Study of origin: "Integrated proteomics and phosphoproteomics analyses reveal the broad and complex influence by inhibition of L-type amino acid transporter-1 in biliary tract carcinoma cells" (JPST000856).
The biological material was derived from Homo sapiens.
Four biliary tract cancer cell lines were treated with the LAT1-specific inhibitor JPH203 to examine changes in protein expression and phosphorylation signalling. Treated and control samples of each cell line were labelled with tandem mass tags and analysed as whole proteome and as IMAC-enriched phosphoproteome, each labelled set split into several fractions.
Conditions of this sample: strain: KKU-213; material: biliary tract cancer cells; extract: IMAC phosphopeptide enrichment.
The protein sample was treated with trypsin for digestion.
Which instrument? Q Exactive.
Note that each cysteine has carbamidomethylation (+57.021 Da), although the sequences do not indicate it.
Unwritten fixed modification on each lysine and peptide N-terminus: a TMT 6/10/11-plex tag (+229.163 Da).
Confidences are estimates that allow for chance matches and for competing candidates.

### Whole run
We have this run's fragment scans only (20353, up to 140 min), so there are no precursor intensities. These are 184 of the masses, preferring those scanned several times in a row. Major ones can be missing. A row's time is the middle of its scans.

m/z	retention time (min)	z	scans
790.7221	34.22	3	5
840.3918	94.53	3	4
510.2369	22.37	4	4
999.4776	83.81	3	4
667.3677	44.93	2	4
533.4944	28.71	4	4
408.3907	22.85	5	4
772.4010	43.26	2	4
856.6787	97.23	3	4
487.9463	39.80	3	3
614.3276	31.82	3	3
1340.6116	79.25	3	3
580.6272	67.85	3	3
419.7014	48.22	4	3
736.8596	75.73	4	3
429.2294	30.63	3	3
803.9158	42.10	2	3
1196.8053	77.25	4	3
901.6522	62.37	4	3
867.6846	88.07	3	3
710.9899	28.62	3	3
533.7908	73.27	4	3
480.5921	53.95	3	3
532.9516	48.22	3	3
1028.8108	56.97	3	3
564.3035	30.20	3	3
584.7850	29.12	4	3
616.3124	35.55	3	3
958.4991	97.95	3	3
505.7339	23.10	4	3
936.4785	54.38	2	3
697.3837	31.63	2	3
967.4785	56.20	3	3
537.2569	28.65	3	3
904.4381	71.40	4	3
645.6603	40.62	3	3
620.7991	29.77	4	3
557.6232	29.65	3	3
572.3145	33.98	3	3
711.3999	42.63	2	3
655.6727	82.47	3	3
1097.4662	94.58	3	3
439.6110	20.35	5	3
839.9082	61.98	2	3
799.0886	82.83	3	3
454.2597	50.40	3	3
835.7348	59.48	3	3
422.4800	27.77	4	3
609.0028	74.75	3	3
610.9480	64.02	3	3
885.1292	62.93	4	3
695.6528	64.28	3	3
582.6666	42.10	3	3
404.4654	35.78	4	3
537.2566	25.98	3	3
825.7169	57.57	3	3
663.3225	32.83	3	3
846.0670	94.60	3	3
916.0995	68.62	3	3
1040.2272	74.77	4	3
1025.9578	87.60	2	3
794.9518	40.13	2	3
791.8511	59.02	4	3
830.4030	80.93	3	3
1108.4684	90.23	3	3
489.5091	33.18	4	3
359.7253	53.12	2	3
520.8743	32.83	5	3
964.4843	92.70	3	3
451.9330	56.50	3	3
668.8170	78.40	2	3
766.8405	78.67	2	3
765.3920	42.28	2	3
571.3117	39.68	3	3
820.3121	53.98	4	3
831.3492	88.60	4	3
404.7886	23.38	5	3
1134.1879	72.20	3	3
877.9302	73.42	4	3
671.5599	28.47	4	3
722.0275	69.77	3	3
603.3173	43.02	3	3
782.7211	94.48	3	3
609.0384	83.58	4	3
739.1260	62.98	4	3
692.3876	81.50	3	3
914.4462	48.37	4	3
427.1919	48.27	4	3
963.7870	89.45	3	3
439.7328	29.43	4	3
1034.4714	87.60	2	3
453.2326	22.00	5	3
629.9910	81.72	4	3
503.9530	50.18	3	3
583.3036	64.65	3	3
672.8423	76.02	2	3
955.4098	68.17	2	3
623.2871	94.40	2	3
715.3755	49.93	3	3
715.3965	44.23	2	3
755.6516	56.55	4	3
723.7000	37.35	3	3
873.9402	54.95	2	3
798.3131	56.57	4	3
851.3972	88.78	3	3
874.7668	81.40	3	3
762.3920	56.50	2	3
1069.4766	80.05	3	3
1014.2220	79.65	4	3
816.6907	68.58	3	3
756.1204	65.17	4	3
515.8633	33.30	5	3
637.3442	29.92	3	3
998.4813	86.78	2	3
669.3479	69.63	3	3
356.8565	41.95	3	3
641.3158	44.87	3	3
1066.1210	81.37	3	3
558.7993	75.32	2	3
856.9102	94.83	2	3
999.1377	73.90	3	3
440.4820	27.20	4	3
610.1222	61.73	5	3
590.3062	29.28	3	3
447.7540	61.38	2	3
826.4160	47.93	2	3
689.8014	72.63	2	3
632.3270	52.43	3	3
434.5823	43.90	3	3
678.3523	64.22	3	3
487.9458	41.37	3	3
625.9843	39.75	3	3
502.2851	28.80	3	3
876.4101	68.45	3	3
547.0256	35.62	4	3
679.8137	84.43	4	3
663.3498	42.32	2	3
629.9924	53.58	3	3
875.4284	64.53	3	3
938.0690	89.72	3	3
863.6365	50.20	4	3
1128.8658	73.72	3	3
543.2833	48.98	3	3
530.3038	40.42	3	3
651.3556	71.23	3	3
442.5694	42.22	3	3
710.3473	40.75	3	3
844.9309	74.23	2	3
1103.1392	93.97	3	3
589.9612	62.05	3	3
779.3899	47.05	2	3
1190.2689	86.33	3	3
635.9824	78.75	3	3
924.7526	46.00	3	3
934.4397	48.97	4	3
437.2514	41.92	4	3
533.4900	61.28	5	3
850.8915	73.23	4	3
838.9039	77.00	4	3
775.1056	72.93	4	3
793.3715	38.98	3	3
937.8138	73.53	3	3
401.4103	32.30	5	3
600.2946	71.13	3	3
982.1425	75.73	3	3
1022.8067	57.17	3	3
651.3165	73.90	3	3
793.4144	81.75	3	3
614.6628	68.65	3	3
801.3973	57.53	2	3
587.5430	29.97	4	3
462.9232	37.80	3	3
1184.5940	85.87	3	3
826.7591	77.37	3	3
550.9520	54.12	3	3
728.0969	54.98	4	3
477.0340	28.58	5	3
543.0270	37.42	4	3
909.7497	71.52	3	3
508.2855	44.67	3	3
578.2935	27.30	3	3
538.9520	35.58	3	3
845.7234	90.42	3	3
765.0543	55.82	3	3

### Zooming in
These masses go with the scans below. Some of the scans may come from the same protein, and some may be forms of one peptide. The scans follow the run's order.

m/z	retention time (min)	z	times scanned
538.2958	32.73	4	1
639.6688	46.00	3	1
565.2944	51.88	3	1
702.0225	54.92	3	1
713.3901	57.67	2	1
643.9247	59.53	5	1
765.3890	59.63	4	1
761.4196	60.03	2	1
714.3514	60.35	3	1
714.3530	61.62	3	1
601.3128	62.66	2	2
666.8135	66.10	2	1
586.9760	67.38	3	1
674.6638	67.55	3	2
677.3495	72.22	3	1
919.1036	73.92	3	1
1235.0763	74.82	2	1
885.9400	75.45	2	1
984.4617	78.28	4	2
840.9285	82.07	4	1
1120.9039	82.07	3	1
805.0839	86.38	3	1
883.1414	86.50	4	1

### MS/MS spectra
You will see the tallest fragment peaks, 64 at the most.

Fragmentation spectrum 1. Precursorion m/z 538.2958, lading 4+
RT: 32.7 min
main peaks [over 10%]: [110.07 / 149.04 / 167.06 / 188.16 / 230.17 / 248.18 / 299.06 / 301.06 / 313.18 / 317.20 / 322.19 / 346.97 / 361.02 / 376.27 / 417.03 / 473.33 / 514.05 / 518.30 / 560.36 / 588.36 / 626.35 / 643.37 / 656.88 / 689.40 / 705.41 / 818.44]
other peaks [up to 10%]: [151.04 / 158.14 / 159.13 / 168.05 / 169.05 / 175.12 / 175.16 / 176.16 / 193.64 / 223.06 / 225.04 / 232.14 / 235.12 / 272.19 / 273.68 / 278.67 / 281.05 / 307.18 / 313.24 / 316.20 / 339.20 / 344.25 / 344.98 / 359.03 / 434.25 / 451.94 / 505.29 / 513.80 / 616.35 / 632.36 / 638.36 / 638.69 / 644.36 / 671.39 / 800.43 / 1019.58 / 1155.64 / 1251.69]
Putative IDs:
1. RTS[Phospho]SPHKEESPK | 0.40
2. RTSS[Phospho]PHKEESPK | 0.30
3. RT[Phospho]SSPHKEESPK | 0.25
The site of the modification is ambiguous.
Labelled peaks (first sequence): 376.27 is y1 | 473.33 is y2 | 560.36 is y3 | 689.40 is y4 | 818.44 is y5 | 588.36 is y6++ | 656.88 is y7++ | 705.41 is y8++ | 193.64 is b1++ | 671.39 is y4-H2O | 800.43 is y5-H2O | 278.67 is b3-H3PO4++ | 643.37 is b4-H3PO4 | 322.19 is b4-H3PO4++ | 513.80 is precursor-H3PO4++++ | 616.35 is int KEE | 110.07 is imm(H) | 230.17 is whole tag

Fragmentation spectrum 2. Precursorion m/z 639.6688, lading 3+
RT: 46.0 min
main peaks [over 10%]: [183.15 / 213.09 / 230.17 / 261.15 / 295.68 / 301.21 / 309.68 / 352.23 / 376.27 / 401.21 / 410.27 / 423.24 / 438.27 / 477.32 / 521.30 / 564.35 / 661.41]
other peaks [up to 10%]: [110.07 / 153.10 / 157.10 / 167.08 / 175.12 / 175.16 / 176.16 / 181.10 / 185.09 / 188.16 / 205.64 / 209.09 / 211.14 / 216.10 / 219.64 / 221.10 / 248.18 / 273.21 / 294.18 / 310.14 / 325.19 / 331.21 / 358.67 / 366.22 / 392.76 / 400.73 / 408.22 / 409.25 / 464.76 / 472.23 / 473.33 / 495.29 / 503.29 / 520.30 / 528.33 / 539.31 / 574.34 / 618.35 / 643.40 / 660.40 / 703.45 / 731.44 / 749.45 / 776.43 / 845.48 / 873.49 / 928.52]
Putative IDs:
1. AHT[Phospho]PLNTPDPSTK | 0.99
Labelled peaks: 376.27 is y1 | 477.32 is y2 | 564.35 is y3 | 661.41 is y4 | 331.21 is y4++ | 776.43 is y5 | 873.49 is y6 | 301.21 is b1 | 438.27 is b2 | 219.64 is b2++ | 310.14 is b3++ | 358.67 is b4++ | 472.23 is b6++ | 643.40 is y4-H2O | 521.30 is b3-H3PO4 | 261.15 is b3-H3PO4++ | 618.35 is b4-H3PO4 | 309.68 is b4-H3PO4++ | 731.44 is b5-H3PO4 | 366.22 is b5-H3PO4++ | 845.48 is b6-H3PO4 | 423.24 is b6-H3PO4++ | 273.21 is a1 | 410.27 is a2 | 157.10 is int PS-CO | 167.08 is int PS-H2O | 183.15 is int PL-CO | 185.09 is int PS | 211.14 is int PL | 213.09 is int PD | 216.10 is int NT | 325.19 is int PLN | 110.07 is imm(H) | 230.17 is whole tag

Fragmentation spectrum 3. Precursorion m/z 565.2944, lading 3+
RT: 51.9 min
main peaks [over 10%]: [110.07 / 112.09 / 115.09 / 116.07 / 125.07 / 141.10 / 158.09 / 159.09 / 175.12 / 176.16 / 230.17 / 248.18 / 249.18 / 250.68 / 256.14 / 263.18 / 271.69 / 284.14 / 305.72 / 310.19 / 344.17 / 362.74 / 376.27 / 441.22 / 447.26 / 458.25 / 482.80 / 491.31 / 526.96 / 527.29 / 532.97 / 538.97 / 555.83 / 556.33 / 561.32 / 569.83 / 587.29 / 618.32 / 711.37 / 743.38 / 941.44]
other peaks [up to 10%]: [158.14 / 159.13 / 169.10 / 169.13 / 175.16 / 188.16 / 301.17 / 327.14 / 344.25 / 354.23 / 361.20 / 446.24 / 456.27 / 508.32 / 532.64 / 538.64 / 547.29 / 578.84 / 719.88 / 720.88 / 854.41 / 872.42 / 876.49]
Putative IDs:
1. RRLS[Phospho]EGVEPWR | 0.99
Labelled peaks: 175.12 is y1 | 361.20 is y2 | 458.25 is y3 | 587.29 is y4 | 743.38 is y6 | 872.42 is y7 | 271.69 is b2++ | 158.09 is y1-NH3 | 344.17 is y2-NH3 | 441.22 is y3-NH3 | 854.41 is y7-H2O | 941.44 is y8-H3PO4 | 263.18 is b2-NH3++ | 362.74 is b4-H3PO4++ | 569.83 is b8-H3PO4++ | 532.64 is precursor-H3PO4+++ | 112.09 is imm(R-NH3) | 159.09 is imm(W) | 230.17 is whole tag

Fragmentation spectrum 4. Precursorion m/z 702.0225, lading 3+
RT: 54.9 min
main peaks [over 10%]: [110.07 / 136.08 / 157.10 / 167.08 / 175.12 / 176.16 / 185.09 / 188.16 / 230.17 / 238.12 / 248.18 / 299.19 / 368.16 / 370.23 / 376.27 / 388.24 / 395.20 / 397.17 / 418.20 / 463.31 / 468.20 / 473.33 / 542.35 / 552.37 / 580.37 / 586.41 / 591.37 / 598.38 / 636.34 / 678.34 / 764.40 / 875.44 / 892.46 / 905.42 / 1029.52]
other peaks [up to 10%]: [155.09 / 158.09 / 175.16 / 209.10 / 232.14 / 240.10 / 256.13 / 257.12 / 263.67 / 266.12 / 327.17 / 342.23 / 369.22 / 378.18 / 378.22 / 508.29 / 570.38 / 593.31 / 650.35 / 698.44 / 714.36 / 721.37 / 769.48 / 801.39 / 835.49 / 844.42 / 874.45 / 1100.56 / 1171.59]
Putative IDs:
1. S[Phospho]APLPSAAAHQQQLYGR | 0.99
Labelled peaks: 175.12 is y1 | 232.14 is y2 | 395.20 is y3 | 508.29 is y4 | 636.34 is y5 | 764.40 is y6 | 892.46 is y7 | 1029.52 is y8 | 1100.56 is y9 | 1171.59 is y10 | 397.17 is b1 | 468.20 is b2 | 678.34 is b4 | 158.09 is y1-NH3 | 378.18 is y3-NH3 | 875.44 is y7-NH3 | 370.23 is b2-H3PO4 | 580.37 is b4-H3PO4 | 844.42 is b6-H2O | 835.49 is b7-H3PO4 | 650.35 is a4 | 157.10 is int PS-CO | 167.08 is int PS-H2O | 185.09 is int PS | 209.10 is int AH | 238.12 is int PSA-H2O | 256.13 is int PSA | 257.12 is int QQ | 266.12 is int HQ | 327.17 is int PSAA | 110.07 is imm(H) | 136.08 is imm(Y) | 230.17 is whole tag

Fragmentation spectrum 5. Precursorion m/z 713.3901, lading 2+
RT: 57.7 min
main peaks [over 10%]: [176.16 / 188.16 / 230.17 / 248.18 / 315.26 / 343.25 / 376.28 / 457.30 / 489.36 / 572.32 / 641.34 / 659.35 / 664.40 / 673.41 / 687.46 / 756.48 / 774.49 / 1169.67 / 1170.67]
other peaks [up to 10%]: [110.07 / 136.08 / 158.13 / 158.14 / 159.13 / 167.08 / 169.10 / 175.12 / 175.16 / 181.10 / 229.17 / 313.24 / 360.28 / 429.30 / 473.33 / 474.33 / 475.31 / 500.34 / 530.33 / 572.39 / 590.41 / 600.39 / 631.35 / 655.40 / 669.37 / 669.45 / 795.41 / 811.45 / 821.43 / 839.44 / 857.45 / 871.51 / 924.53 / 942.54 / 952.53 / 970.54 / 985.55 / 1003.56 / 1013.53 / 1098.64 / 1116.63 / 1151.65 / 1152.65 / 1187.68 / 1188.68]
Putative IDs:
1. LNDS[Phospho]PTLK | 0.98
Labelled peaks: 376.28 is y1 | 489.36 is y2 | 590.41 is y3 | 687.46 is y4 | 343.25 is b1 | 457.30 is b2 | 572.32 is b3 | 669.45 is y4-H2O | 756.48 is y5-H3PO4 | 871.51 is y6-H3PO4 | 985.55 is y7-H3PO4 | 641.34 is b4-H3PO4 | 839.44 is b6-H3PO4 | 952.53 is b7-H3PO4 | 315.26 is a1 | 429.30 is a2 | 664.40 is precursor-H3PO4++ | 230.17 is whole tag

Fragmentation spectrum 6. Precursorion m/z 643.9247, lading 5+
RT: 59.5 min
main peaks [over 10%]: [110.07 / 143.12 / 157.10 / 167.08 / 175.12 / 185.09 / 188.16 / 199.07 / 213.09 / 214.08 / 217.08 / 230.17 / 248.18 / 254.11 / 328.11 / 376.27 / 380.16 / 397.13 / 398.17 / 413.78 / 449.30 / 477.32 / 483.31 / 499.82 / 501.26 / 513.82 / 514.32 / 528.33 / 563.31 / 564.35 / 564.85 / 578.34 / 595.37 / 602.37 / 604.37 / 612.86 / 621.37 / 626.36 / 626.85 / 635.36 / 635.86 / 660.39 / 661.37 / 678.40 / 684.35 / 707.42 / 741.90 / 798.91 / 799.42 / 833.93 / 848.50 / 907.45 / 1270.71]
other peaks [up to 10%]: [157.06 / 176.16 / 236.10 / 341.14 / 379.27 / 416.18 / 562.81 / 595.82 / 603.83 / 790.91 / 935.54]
Putative IDs:
1. GKLS[Phospho]AEENPDDSEVPSSSGINSTK | 0.99
Labelled peaks: 376.27 is y1 | 477.32 is y2 | 564.35 is y3 | 678.40 is y4 | 848.50 is y6 | 935.54 is y7 | 603.83 is y10++ | 379.27 is b3++ | 562.81 is b6++ | 684.35 is b8++ | 660.39 is y4-H2O | 661.37 is y4-NH3 | 413.78 is b4-H3PO4++ | 449.30 is b5-H3PO4++ | 513.82 is b6-H3PO4++ | 578.34 is b7-H3PO4++ | 635.36 is b8-H3PO4++ | 798.91 is b11-H3PO4++ | 328.11 is int PDD | 341.14 is int ENP | 416.18 is int PSSSG | 230.17 is whole tag | 514.32 is b6-H3PO4++ isotope | 563.31 is b6++ isotope | 635.86 is b8-H3PO4++ isotope | 799.42 is b11-H3PO4++ isotope

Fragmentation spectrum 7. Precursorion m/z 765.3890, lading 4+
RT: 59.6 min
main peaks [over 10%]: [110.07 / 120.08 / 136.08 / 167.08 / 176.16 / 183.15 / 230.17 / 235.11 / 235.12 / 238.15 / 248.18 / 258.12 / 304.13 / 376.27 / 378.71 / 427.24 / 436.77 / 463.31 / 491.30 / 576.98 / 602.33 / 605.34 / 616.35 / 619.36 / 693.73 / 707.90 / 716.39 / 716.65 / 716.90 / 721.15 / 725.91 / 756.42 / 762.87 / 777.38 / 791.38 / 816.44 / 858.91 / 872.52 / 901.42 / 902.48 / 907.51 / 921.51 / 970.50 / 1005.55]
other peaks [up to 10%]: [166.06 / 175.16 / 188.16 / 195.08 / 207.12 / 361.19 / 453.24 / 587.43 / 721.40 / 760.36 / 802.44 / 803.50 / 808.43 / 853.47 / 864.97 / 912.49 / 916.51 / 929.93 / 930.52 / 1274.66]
Putative IDs:
1. KSES[Phospho]PFRETEPLVS[Phospho]PHQDK | 0.95
Labelled peaks: 376.27 is y1 | 491.30 is y2 | 619.36 is y3 | 756.42 is y4 | 378.71 is y4++ | 853.47 is y5 | 427.24 is y5++ | 587.43 is b1 | 803.50 is b3 | 970.50 is b4 | 602.33 is y3-NH3 | 616.35 is y9-H3PO4++ | 872.52 is b4-H3PO4 | 436.77 is b4-H3PO4++ | 816.44 is b10-H3PO4++ | 864.97 is b11-H3PO4++ | 921.51 is b12-H3PO4++ | 760.36 is int PFRETE | 110.07 is imm(H) | 120.08 is imm(F) | 230.17 is whole tag

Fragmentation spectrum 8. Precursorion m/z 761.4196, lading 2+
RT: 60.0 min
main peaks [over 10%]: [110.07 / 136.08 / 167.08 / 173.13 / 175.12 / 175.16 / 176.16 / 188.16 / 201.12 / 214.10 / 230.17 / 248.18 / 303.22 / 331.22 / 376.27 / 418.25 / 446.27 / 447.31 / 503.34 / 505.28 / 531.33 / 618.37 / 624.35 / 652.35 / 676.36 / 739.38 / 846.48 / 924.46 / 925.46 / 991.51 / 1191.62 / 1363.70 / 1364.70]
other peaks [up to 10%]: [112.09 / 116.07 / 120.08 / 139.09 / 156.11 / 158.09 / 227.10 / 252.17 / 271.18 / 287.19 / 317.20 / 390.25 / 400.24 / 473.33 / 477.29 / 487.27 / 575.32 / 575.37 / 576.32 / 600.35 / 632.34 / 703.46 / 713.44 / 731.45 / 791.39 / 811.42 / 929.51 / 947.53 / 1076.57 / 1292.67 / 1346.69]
Putative IDs:
1. TSISIDTEASIR | 0.99
Labelled peaks: 175.12 is y1 | 446.27 is y4 | 575.32 is y5 | 676.36 is y6 | 791.39 is y7 | 991.51 is y9 | 1191.62 is y11 | 331.22 is b1 | 418.25 is b2 | 531.33 is b3 | 618.37 is b4 | 731.45 is b5 | 846.48 is b6 | 947.53 is b7 | 1076.57 is b8 | 158.09 is y1-NH3 | 271.18 is y2-NH3 | 400.24 is b2-H2O | 600.35 is b4-H2O | 713.44 is b5-H2O | 929.51 is b7-H2O | 303.22 is a1 | 390.25 is a2 | 503.34 is a3 | 703.46 is a5 | 173.13 is int SI-CO | 201.12 is int SI | 112.09 is imm(R-NH3) | 230.17 is whole tag

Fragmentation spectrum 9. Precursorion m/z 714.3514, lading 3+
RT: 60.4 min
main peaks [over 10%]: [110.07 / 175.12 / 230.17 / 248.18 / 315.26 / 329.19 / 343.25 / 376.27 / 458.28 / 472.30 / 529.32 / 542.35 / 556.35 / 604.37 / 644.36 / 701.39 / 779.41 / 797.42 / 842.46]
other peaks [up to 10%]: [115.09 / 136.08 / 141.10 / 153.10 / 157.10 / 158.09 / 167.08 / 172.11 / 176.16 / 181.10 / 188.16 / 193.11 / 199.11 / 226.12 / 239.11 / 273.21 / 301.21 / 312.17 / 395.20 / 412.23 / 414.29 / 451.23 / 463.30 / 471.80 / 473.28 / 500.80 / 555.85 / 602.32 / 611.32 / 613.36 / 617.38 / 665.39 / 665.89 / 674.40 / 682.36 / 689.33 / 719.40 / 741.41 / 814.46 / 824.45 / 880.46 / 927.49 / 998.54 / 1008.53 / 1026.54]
Putative IDs:
1. IWDPTPSHTPAGAAT[Phospho]PGR | 0.95
Labelled peaks: 175.12 is y1 | 329.19 is y3 | 343.25 is b1 | 644.36 is b3 | 741.41 is b4 | 842.46 is b5 | 1026.54 is b7 | 158.09 is y1-NH3 | 312.17 is y3-NH3 | 412.23 is y4-H3PO4 | 611.32 is y7-H3PO4 | 682.36 is y8-H3PO4 | 779.41 is y9-H3PO4 | 880.46 is y10-H3PO4 | 824.45 is b5-H2O | 1008.53 is b7-H2O | 315.26 is a1 | 814.46 is a5 | 998.54 is a7 | 181.10 is int PT-H2O | 199.11 is int PT | 226.12 is int PAG | 239.11 is int HT | 110.07 is imm(H) | 230.17 is whole tag

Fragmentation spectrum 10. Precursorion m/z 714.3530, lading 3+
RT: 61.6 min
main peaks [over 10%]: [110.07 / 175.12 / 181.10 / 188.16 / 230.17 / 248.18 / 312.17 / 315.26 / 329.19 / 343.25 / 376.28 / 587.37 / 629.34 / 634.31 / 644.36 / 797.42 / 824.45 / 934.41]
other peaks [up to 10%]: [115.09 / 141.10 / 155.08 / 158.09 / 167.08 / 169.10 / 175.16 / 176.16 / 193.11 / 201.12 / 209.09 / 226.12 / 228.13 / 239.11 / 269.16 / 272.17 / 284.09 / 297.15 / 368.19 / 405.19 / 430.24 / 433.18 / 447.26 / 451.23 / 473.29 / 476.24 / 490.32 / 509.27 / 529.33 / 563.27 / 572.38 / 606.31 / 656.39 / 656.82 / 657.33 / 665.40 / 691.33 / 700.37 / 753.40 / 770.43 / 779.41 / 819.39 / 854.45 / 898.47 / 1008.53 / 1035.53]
The same precursor as scan 9. A modification may sit on another residue here, which would move the fragments between the two sites. Shared peaks include that scan's b1, b3, y1 and y3.
Putative IDs:
1. IWDPT[Phospho]PSHTPAGAATPGR | 0.80
2. IWDPTPS[Phospho]HTPAGAATPGR | 0.15
The site of the modification is ambiguous.
Labelled peaks (first sequence): 175.12 is y1 | 329.19 is y3 | 430.24 is y4 | 629.34 is y7 | 700.37 is y8 | 797.42 is y9 | 898.47 is y10 | 1035.53 is y11 | 343.25 is b1 | 529.33 is b2 | 644.36 is b3 | 158.09 is y1-NH3 | 312.17 is y3-NH3 | 779.41 is y9-H2O | 509.27 is y11-H2O++ | 824.45 is b5-H3PO4 | 1008.53 is b7-H3PO4 | 315.26 is a1 | 141.10 is int PA-CO | 155.08 is int PG | 169.10 is int PA | 226.12 is int PAG | 239.11 is int HT | 297.15 is int PAGA | 368.19 is int PAGAA | 110.07 is imm(H) | 230.17 is whole tag

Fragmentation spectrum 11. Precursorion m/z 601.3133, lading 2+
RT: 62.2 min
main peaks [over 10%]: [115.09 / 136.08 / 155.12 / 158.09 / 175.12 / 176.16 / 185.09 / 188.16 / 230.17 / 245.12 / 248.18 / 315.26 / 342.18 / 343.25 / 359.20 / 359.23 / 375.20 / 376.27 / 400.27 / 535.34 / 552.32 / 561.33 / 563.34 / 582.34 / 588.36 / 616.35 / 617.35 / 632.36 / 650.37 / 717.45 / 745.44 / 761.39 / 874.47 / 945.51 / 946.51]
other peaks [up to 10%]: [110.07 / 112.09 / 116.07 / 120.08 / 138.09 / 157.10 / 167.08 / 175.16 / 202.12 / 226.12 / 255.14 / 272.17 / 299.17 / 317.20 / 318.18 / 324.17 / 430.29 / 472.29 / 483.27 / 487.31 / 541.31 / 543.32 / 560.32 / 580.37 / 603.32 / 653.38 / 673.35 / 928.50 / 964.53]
Putative IDs:
1. LGYS[Phospho]IPSR | 0.99
Labelled peaks: 175.12 is y1 | 359.20 is y3 | 472.29 is y4 | 343.25 is b1 | 400.27 is b2 | 563.34 is b3 | 158.09 is y1-NH3 | 245.12 is y2-NH3 | 342.18 is y3-NH3 | 541.31 is y5-H3PO4 | 761.39 is y7-H3PO4 | 632.36 is b4-H3PO4 | 745.44 is b5-H3PO4 | 315.26 is a1 | 535.34 is a3 | 552.32 is precursor-H3PO4++ | 112.09 is imm(R-NH3) | 136.08 is imm(Y) | 230.17 is whole tag

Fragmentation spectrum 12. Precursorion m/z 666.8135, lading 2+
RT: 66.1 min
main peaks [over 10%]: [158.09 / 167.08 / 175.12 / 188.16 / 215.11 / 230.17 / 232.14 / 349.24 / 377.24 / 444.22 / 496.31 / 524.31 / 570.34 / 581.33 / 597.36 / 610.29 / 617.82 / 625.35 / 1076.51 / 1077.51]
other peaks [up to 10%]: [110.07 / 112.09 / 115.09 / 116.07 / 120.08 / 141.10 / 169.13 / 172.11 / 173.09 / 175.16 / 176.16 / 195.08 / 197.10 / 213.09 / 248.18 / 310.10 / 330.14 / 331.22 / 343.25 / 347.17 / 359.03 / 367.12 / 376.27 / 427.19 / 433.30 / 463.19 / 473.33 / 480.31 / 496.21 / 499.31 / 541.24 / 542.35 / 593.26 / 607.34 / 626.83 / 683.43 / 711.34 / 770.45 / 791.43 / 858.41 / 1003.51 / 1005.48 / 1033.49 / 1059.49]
Putative IDs:
1. FFTPS[Phospho]PDGR | 0.99
Labelled peaks: 175.12 is y1 | 232.14 is y2 | 347.17 is y3 | 444.22 is y4 | 377.24 is b1 | 524.31 is b2 | 625.35 is b3 | 158.09 is y1-NH3 | 215.11 is y2-NH3 | 330.14 is y3-NH3 | 427.19 is y4-NH3 | 610.29 is y6-H3PO4 | 711.34 is y7-H3PO4 | 858.41 is y8-H3PO4 | 607.34 is b3-H2O | 791.43 is b5-H3PO4 | 1003.51 is b7-H3PO4 | 349.24 is a1 | 496.31 is a2 | 597.36 is a3 | 617.82 is precursor-H3PO4++ | 213.09 is int PD | 112.09 is imm(R-NH3) | 120.08 is imm(F) | 230.17 is whole tag

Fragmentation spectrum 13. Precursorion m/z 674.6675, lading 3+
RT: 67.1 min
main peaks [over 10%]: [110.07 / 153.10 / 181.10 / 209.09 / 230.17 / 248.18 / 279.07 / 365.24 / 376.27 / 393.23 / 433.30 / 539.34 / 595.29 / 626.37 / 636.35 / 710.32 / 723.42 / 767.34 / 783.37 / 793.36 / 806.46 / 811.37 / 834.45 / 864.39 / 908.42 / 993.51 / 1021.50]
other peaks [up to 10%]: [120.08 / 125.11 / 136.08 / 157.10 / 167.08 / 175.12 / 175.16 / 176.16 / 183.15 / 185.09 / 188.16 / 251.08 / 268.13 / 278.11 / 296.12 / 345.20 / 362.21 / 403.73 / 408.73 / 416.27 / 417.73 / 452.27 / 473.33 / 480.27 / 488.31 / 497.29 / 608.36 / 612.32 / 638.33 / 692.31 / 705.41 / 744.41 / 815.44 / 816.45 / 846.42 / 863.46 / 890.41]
Putative IDs:
1. YSDDTPLPT[Phospho]PSYK | 0.99
Labelled peaks: 376.27 is y1 | 539.34 is y2 | 626.37 is y3 | 723.42 is y4 | 362.21 is y4++ | 393.23 is b1 | 480.27 is b2 | 595.29 is b3 | 710.32 is b4 | 811.37 is b5 | 908.42 is b6 | 1021.50 is b7 | 608.36 is y3-H2O | 705.41 is y4-H2O | 806.46 is y5-H3PO4 | 403.73 is y5-H3PO4++ | 692.31 is b4-H2O | 793.36 is b5-H2O | 890.41 is b6-H2O | 365.24 is a1 | 452.27 is a2 | 783.37 is a5 | 993.51 is a7 | 157.10 is int PS-CO | 167.08 is int PS-H2O | 185.09 is int PS | 251.08 is int PT[Phospho]-CO | 279.07 is int PT[Phospho] | 136.08 is imm(Y) | 230.17 is whole tag

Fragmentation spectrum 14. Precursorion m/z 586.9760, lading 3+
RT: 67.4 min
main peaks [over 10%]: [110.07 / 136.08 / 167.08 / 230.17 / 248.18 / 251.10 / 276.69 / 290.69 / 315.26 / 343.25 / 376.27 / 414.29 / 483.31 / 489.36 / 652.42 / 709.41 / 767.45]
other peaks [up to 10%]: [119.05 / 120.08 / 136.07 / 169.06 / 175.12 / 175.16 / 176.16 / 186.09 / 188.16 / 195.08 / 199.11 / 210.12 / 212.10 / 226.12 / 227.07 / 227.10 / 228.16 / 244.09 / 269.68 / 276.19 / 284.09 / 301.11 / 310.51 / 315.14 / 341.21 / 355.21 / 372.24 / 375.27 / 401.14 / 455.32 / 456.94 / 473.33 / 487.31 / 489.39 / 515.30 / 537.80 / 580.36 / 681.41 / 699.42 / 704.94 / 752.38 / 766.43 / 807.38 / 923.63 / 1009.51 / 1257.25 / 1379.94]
Putative IDs:
1. IAS[Phospho]PEGQDYLK | 0.99
Labelled peaks: 376.27 is y1 | 489.36 is y2 | 652.42 is y3 | 767.45 is y4 | 343.25 is b1 | 414.29 is b2 | 807.38 is b5 | 483.31 is b3-H3PO4 | 580.36 is b4-H3PO4 | 709.41 is b5-H3PO4 | 766.43 is b6-H3PO4 | 1009.51 is b8-H3PO4 | 315.26 is a1 | 186.09 is int GQ | 199.11 is int PE-CO | 227.10 is int PE | 244.09 is int QD | 301.11 is int GQD | 136.08 is imm(Y) | 230.17 is whole tag

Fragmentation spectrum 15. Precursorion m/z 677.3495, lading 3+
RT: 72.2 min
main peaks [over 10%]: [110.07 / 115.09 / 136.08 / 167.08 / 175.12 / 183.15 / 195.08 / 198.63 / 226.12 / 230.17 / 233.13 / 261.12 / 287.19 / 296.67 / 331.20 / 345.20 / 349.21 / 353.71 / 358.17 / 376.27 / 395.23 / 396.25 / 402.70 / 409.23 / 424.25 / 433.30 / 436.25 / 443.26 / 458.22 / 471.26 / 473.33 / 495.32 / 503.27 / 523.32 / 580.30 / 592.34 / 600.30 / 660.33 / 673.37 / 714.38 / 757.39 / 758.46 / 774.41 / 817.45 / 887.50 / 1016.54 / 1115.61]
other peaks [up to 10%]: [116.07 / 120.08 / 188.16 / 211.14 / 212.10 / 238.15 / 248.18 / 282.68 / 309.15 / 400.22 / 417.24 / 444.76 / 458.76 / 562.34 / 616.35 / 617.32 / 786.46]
Putative IDs:
1. GHVS[Phospho]PQVELPPYLER | 0.99
Labelled peaks: 175.12 is y1 | 417.24 is y3 | 580.30 is y4 | 774.41 is y6 | 887.50 is y7 | 1016.54 is y8 | 1115.61 is y9 | 287.19 is b1 | 424.25 is b2 | 523.32 is b3 | 458.22 is b6++ | 400.22 is y3-NH3 | 660.33 is y5-NH3 | 757.39 is y6-NH3 | 592.34 is b4-H3PO4 | 296.67 is b4-H3PO4++ | 345.20 is b5-H3PO4++ | 817.45 is b6-H3PO4 | 409.23 is b6-H3PO4++ | 458.76 is b7-H3PO4++ | 396.25 is a2 | 495.32 is a3 | 183.15 is int LP-CO | 211.14 is int LP | 226.12 is int PQ | 233.13 is int PY-CO | 261.12 is int PY | 358.17 is int PPY | 471.26 is int LPPY | 600.30 is int PPYLE | 110.07 is imm(H) | 136.08 is imm(Y) | 230.17 is whole tag

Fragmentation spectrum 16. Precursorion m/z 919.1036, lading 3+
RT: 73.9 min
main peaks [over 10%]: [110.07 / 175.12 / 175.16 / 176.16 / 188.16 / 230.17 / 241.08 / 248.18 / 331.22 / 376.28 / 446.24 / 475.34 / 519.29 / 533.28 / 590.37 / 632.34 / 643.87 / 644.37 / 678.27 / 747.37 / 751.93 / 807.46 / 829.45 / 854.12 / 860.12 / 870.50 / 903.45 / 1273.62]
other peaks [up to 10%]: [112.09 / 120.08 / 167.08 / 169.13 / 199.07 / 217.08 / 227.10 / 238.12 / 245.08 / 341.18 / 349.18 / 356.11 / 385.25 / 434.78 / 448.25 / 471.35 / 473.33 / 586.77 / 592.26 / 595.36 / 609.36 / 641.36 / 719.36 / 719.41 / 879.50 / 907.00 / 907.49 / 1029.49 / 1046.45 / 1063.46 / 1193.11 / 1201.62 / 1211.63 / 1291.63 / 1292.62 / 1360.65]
Putative IDs:
1. TDSVDLKS[Phospho]PFGS[Phospho]PSAEAVSSR | 0.99
Labelled peaks: 175.12 is y1 | 349.18 is y3 | 448.25 is y4 | 519.29 is y5 | 719.36 is y7 | 903.45 is y9 | 331.22 is b1 | 446.24 is b2 | 533.28 is b3 | 632.34 is b4 | 747.37 is b5 | 609.36 is b7++ | 1029.49 is y11-H3PO4 | 1273.62 is y13-H3PO4 | 643.87 is b8-H3PO4++ | 112.09 is imm(R-NH3) | 120.08 is imm(F) | 230.17 is whole tag | 644.37 is b8-H3PO4++ isotope

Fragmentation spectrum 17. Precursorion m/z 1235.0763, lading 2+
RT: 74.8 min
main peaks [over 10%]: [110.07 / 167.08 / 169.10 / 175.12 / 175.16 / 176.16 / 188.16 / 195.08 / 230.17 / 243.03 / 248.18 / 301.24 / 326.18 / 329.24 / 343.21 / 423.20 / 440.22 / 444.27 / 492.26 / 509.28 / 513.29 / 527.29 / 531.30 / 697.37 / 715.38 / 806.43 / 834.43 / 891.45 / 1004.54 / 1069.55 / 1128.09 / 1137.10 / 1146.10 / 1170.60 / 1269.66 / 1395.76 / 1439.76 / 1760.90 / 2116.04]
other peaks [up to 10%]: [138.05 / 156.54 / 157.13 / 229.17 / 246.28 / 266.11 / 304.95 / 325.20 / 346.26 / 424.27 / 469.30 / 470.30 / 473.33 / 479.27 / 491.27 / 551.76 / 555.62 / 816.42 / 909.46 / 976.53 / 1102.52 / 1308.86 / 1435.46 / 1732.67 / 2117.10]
Putative IDs:
1. VDS[Phospho]PSHGLVTSSLCIPS[Phospho]PAR | 0.70
2. VDSPS[Phospho]HGLVTSSLCIPS[Phospho]PAR | 0.15
3. VDS[Phospho]PSHGLVTSS[Phospho]LCIPSPAR | 0.05
The site of the modification is ambiguous.
Labelled peaks (first sequence): 175.12 is y1 | 343.21 is y3 | 329.24 is b1 | 444.27 is b2 | 1102.52 is b8 | 325.20 is y3-H2O | 326.18 is y3-NH3 | 509.28 is y5-H3PO4 | 1069.55 is y10-H3PO4 | 1170.60 is y11-H3PO4 | 1269.66 is y12-H3PO4 | 1439.76 is y14-H3PO4 | 1760.90 is y17-H3PO4 | 513.29 is b3-H3PO4 | 697.37 is b5-H3PO4 | 834.43 is b6-H3PO4 | 891.45 is b7-H3PO4 | 1004.54 is b8-H3PO4 | 301.24 is a1 | 169.10 is int PA | 492.26 is int PSHGL | 110.07 is imm(H) | 230.17 is whole tag

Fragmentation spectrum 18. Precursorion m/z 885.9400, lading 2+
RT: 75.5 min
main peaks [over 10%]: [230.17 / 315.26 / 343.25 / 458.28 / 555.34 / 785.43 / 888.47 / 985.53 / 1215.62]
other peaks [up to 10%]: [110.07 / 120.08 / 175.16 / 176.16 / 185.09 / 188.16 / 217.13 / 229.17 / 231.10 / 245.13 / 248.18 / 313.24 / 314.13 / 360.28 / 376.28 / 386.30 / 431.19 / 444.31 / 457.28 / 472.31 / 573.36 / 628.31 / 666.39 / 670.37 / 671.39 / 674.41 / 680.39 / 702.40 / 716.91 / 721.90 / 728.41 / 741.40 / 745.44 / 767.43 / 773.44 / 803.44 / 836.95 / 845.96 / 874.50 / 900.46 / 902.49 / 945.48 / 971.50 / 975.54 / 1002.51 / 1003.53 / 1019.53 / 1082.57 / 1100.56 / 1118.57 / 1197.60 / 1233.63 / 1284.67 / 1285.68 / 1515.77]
Putative IDs:
1. LDPFADGGKT[Phospho]PD | 0.99
Labelled peaks: 231.10 is y2 | 343.25 is b1 | 458.28 is b2 | 702.40 is b4 | 773.44 is b5 | 888.47 is b6 | 945.48 is b7 | 1002.51 is b8 | 680.39 is b9++ | 314.13 is y3-H3PO4 | 671.39 is y4-H3PO4 | 728.41 is y5-H3PO4 | 785.43 is y6-H3PO4 | 900.46 is y7-H3PO4 | 971.50 is y8-H3PO4 | 1118.57 is y9-H3PO4 | 1215.62 is y10-H3PO4 | 721.90 is b10-H3PO4++ | 315.26 is a1 | 674.41 is a4 | 745.44 is a5 | 836.95 is precursor-H3PO4++ | 217.13 is int PF-CO | 245.13 is int PF | 431.19 is int DPFA | 472.31 is int GGK | 120.08 is imm(F) | 230.17 is whole tag

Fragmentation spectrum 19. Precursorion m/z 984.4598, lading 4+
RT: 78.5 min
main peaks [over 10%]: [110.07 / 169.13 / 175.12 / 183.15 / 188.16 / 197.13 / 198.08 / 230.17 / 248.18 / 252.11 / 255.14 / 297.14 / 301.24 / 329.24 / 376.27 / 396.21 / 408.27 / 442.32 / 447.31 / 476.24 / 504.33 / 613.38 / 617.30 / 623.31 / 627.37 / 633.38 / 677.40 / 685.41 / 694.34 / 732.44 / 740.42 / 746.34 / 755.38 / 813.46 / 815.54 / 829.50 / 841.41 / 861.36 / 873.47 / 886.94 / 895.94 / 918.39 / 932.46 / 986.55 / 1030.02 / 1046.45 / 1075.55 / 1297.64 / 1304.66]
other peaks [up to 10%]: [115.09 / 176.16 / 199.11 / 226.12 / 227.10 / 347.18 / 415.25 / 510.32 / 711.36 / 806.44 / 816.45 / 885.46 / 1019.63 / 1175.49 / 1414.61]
Putative IDs:
1. EEEEDGQEGS[Phospho]IHNLPLVTSQRPFYDGPMPTPR | 0.55
2. EEEEDGQEGSIHNLPLVTSQRPFY[Phospho]DGPMPTPR | 0.35
The site of the modification is ambiguous.
Labelled peaks (first sequence): 175.12 is y1 | 755.38 is y7 | 1030.02 is y18++ | 617.30 is b3 | 746.34 is b4 | 861.36 is b5 | 918.39 is b6 | 1046.45 is b7 | 1175.49 is b8 | 255.14 is y2-NH3 | 1414.61 is b11-H3PO4 | 110.07 is imm(H) | 230.17 is whole tag

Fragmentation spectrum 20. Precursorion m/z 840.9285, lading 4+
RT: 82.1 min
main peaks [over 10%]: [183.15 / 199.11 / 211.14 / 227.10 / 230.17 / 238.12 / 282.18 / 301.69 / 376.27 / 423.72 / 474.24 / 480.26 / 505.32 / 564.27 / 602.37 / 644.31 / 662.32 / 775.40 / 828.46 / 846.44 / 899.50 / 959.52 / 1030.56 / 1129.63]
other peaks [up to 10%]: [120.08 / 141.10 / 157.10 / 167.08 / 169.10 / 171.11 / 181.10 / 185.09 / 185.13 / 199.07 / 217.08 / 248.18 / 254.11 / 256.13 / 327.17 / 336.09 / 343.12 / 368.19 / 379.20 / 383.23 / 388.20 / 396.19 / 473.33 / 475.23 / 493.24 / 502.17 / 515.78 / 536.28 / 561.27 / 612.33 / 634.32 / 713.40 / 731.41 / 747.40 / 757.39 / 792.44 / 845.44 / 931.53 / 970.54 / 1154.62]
Putative IDs:
1. EDSTLALAVGSESPLATPAS[Phospho]PSAAPEPEK | 0.60
2. EDSTLALAVGSES[Phospho]PLATPASPSAAPEPEK | 0.20
3. EDSTLALAVGSESPLAT[Phospho]PASPSAAPEPEK | 0.10
4. EDSTLALAVGS[Phospho]ESPLATPASPSAAPEPEK | 0.05
The site of the modification is ambiguous.
Labelled peaks (first sequence): 376.27 is y1 | 505.32 is y2 | 602.37 is y3 | 301.69 is y3++ | 731.41 is y4 | 828.46 is y5 | 899.50 is y6 | 970.54 is y7 | 1154.62 is y9 | 474.24 is b2 | 561.27 is b3 | 662.32 is b4 | 775.40 is b5 | 846.44 is b6 | 959.52 is b7 | 1030.56 is b8 | 1129.63 is b9 | 713.40 is y4-H2O | 612.33 is y10-H3PO4++ | 644.31 is b4-H2O | 757.39 is b5-H2O | 634.32 is a4 | 747.40 is a5 | 931.53 is a7 | 141.10 is int PA-CO | 157.10 is int VG | 167.08 is int SP-H2O | 169.10 is int PA | 171.11 is int AV | 181.10 is int TP-H2O | 183.15 is int PL-CO | 185.09 is int SP | 185.13 is int LA | 199.07 is int SE-H2O | 199.11 is int TP | 211.14 is int PL | 217.08 is int SE | 227.10 is int PE | 238.12 is int PSA-H2O | 256.13 is int PSA | 282.18 is int PLA | 327.17 is int PSAA | 336.09 is int PAS[Phospho] | 383.23 is int PLAT | 230.17 is whole tag

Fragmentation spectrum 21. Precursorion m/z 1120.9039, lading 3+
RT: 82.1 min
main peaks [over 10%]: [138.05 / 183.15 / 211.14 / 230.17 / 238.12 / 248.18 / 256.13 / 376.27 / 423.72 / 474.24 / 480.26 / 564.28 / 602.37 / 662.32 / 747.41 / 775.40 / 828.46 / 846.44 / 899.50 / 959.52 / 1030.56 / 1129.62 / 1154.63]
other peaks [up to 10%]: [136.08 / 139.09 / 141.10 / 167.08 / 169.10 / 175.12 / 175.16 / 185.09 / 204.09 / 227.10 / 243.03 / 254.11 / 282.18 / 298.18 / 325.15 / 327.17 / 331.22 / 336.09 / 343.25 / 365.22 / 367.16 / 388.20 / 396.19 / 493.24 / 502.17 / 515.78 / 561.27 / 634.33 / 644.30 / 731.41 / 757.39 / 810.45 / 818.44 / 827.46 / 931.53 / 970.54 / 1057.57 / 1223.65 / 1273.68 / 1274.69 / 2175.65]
Putative IDs:
1. EDSTLALAVGSESPLATPAS[Phospho]PSAAPEPEK | 0.50
2. EDSTLALAVGSES[Phospho]PLATPASPSAAPEPEK | 0.35
3. EDSTLALAVGSESPLAT[Phospho]PASPSAAPEPEK | 0.15
The site of the modification is ambiguous.
Labelled peaks (first sequence): 376.27 is y1 | 602.37 is y3 | 731.41 is y4 | 828.46 is y5 | 899.50 is y6 | 970.54 is y7 | 1057.57 is y8 | 1154.63 is y9 | 474.24 is b2 | 561.27 is b3 | 662.32 is b4 | 775.40 is b5 | 846.44 is b6 | 959.52 is b7 | 1030.56 is b8 | 1129.62 is b9 | 1273.68 is b11 | 810.45 is y5-H2O | 1223.65 is y10-H3PO4 | 644.30 is b4-H2O | 757.39 is b5-H2O | 331.22 is a1 | 634.33 is a4 | 747.41 is a5 | 818.44 is a6 | 141.10 is int PA-CO | 167.08 is int SP-H2O | 169.10 is int PA | 183.15 is int PL-CO | 185.09 is int SP | 211.14 is int PL | 227.10 is int PE | 238.12 is int PSA-H2O | 256.13 is int PSA | 282.18 is int PLA | 298.18 is int SPL | 327.17 is int PSAA | 336.09 is int PAS[Phospho] | 230.17 is whole tag | 1274.69 is b11 isotope

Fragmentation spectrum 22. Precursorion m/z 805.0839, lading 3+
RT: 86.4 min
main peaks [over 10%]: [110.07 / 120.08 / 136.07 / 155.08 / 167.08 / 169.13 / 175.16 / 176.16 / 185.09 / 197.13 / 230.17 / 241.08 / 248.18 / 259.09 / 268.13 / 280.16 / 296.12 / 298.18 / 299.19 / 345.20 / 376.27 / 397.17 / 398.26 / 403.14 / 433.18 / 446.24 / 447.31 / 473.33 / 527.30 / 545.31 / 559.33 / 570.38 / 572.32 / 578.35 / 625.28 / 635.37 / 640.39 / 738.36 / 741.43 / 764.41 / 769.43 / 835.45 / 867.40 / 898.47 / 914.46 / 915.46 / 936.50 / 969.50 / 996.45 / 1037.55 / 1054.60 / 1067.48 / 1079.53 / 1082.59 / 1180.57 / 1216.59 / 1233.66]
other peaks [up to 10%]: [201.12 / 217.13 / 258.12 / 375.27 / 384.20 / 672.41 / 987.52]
Putative IDs:
1. S[Phospho]VELEEALPVTTAEGMAK | 0.99
Labelled peaks: 376.27 is y1 | 447.31 is y2 | 578.35 is y3 | 635.37 is y4 | 764.41 is y5 | 835.45 is y6 | 936.50 is y7 | 1037.55 is y8 | 1233.66 is y10 | 397.17 is b1 | 625.28 is b3 | 738.36 is b4 | 867.40 is b5 | 996.45 is b6 | 1067.48 is b7 | 1180.57 is b8 | 398.26 is b2-H3PO4 | 527.30 is b3-H3PO4 | 640.39 is b4-H3PO4 | 769.43 is b5-H3PO4 | 898.47 is b6-H3PO4 | 969.50 is b7-H3PO4 | 1082.59 is b8-H3PO4 | 169.13 is int PV-CO | 197.13 is int PV | 201.12 is int VT | 241.08 is int EE-H2O | 259.09 is int EE | 280.16 is int PVT-H2O | 298.18 is int PVT | 230.17 is whole tag

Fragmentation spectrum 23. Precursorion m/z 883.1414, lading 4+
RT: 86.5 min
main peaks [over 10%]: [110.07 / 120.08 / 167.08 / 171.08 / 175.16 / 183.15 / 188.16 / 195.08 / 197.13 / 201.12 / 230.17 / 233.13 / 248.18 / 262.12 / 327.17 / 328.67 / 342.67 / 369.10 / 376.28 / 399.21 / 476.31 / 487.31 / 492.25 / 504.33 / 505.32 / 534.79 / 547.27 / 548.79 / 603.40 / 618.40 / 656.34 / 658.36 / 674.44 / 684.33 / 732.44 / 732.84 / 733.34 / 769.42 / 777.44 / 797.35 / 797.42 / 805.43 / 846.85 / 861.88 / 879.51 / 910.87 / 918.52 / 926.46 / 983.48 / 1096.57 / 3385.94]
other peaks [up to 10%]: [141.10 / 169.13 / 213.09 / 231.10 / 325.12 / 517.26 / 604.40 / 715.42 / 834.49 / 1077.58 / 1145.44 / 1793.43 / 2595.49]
Putative IDs:
1. MADHLEGLS[Phospho]S[Phospho]DDEETSTDITNFNLEK | 0.50
2. MADHLEGLSS[Phospho]DDEETS[Phospho]TDITNFNLEK | 0.05
The site of the modification is ambiguous.
Labelled peaks (first sequence): 376.28 is y1 | 505.32 is y2 | 618.40 is y3 | 732.44 is y4 | 879.51 is y5 | 547.27 is b3 | 684.33 is b4 | 342.67 is b4++ | 797.42 is b5 | 399.21 is b5++ | 926.46 is b6 | 983.48 is b7 | 492.25 is b7++ | 1096.57 is b8 | 548.79 is b8++ | 487.31 is y2-H2O | 715.42 is y4-NH3 | 1077.58 is y7-NH3 | 910.87 is b14-H3PO4++ | 656.34 is a4 | 213.09 is int ET-H2O | 231.10 is int ET | 262.12 is int NF | 110.07 is imm(H) | 120.08 is imm(F) | 230.17 is whole tag

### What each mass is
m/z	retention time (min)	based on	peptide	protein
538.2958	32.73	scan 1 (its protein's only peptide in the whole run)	RTS[Phospho]SPHKEESPK (site uncertain)	PAPOLA (rests on one peptide)
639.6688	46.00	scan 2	AHT[Phospho]PLNTPDPSTK	SETD2
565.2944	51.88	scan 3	RRLS[Phospho]EGVEPWR	KAT6A
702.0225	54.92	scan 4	S[Phospho]APLPSAAAHQQQLYGR	KAT6A
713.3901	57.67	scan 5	LNDS[Phospho]PTLK	SETD2
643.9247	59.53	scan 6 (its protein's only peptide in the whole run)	GKLS[Phospho]AEENPDDSEVPSSSGINSTK	GTF3C3 (rests on one peptide)
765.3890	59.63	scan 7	KSES[Phospho]PFRETEPLVS[Phospho]PHQDK	SETD2
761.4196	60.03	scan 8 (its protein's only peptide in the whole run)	TSISIDTEASIR	LRRFIP1 (rests on one peptide)
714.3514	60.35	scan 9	IWDPTPSHTPAGAAT[Phospho]PGR	SF3B1
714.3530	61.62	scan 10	IWDPT[Phospho]PSHTPAGAATPGR (site uncertain)	SF3B1
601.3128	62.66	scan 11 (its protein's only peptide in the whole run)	LGYS[Phospho]IPSR	CLDN9 (rests on one peptide)
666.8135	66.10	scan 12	FFTPS[Phospho]PDGR	KAT6A (or a close relative)
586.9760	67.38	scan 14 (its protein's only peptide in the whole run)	IAS[Phospho]PEGQDYLK	RTCB (rests on one peptide)
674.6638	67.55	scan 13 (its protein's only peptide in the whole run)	YSDDTPLPT[Phospho]PSYK	DHX38 (rests on one peptide)
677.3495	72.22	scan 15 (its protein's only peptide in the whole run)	GHVS[Phospho]PQVELPPYLER	WDTC1 (rests on one peptide)
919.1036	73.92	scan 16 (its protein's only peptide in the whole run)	TDSVDLKS[Phospho]PFGS[Phospho]PSAEAVSSR	GAREM1 (rests on one peptide)
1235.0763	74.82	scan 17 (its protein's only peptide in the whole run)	VDS[Phospho]PSHGLVTSSLCIPS[Phospho]PAR (site uncertain)	DAXX (rests on one peptide)
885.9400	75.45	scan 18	LDPFADGGKT[Phospho]PD	SF3B1
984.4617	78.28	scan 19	EEEEDGQEGS[Phospho]IHNLPLVTSQRPFYDGPMPTPR (site uncertain)	WDHD1
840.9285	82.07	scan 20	EDSTLALAVGSESPLATPAS[Phospho]PSAAPEPEK (site uncertain)	KIAA1671
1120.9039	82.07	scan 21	EDSTLALAVGSESPLATPAS[Phospho]PSAAPEPEK (site uncertain)	KIAA1671
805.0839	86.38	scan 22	S[Phospho]VELEEALPVTTAEGMAK	H1-10
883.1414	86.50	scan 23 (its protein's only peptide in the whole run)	MADHLEGLS[Phospho]S[Phospho]DDEETSTDITNFNLEK (uncertain)	PAXBP1, if the peptide is right (rests on one peptide)

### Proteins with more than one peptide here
- Scans 2, 5 and 7: 3 peptides of Histone-lysine N-methyltransferase SETD2 (SETD2, Q9BYW2). These scans cover residues 621-628, 741-759 and 1851-1863 of its 2564 residues.
- Scans 3, 4 and 12: 3 peptides of Histone acetyltransferase KAT6A (KAT6A, Q92794). These scans cover residues 416-424, 938-948 and 1861-1877 of its 2004 residues. 1 of the peptides could also come from a close relative.
- Scans 9, 10 and 18: 2 peptides of Splicing factor 3B subunit 1 (SF3B1, O75533). These scans cover residues 133-144 and 253-270 of its 1304 residues.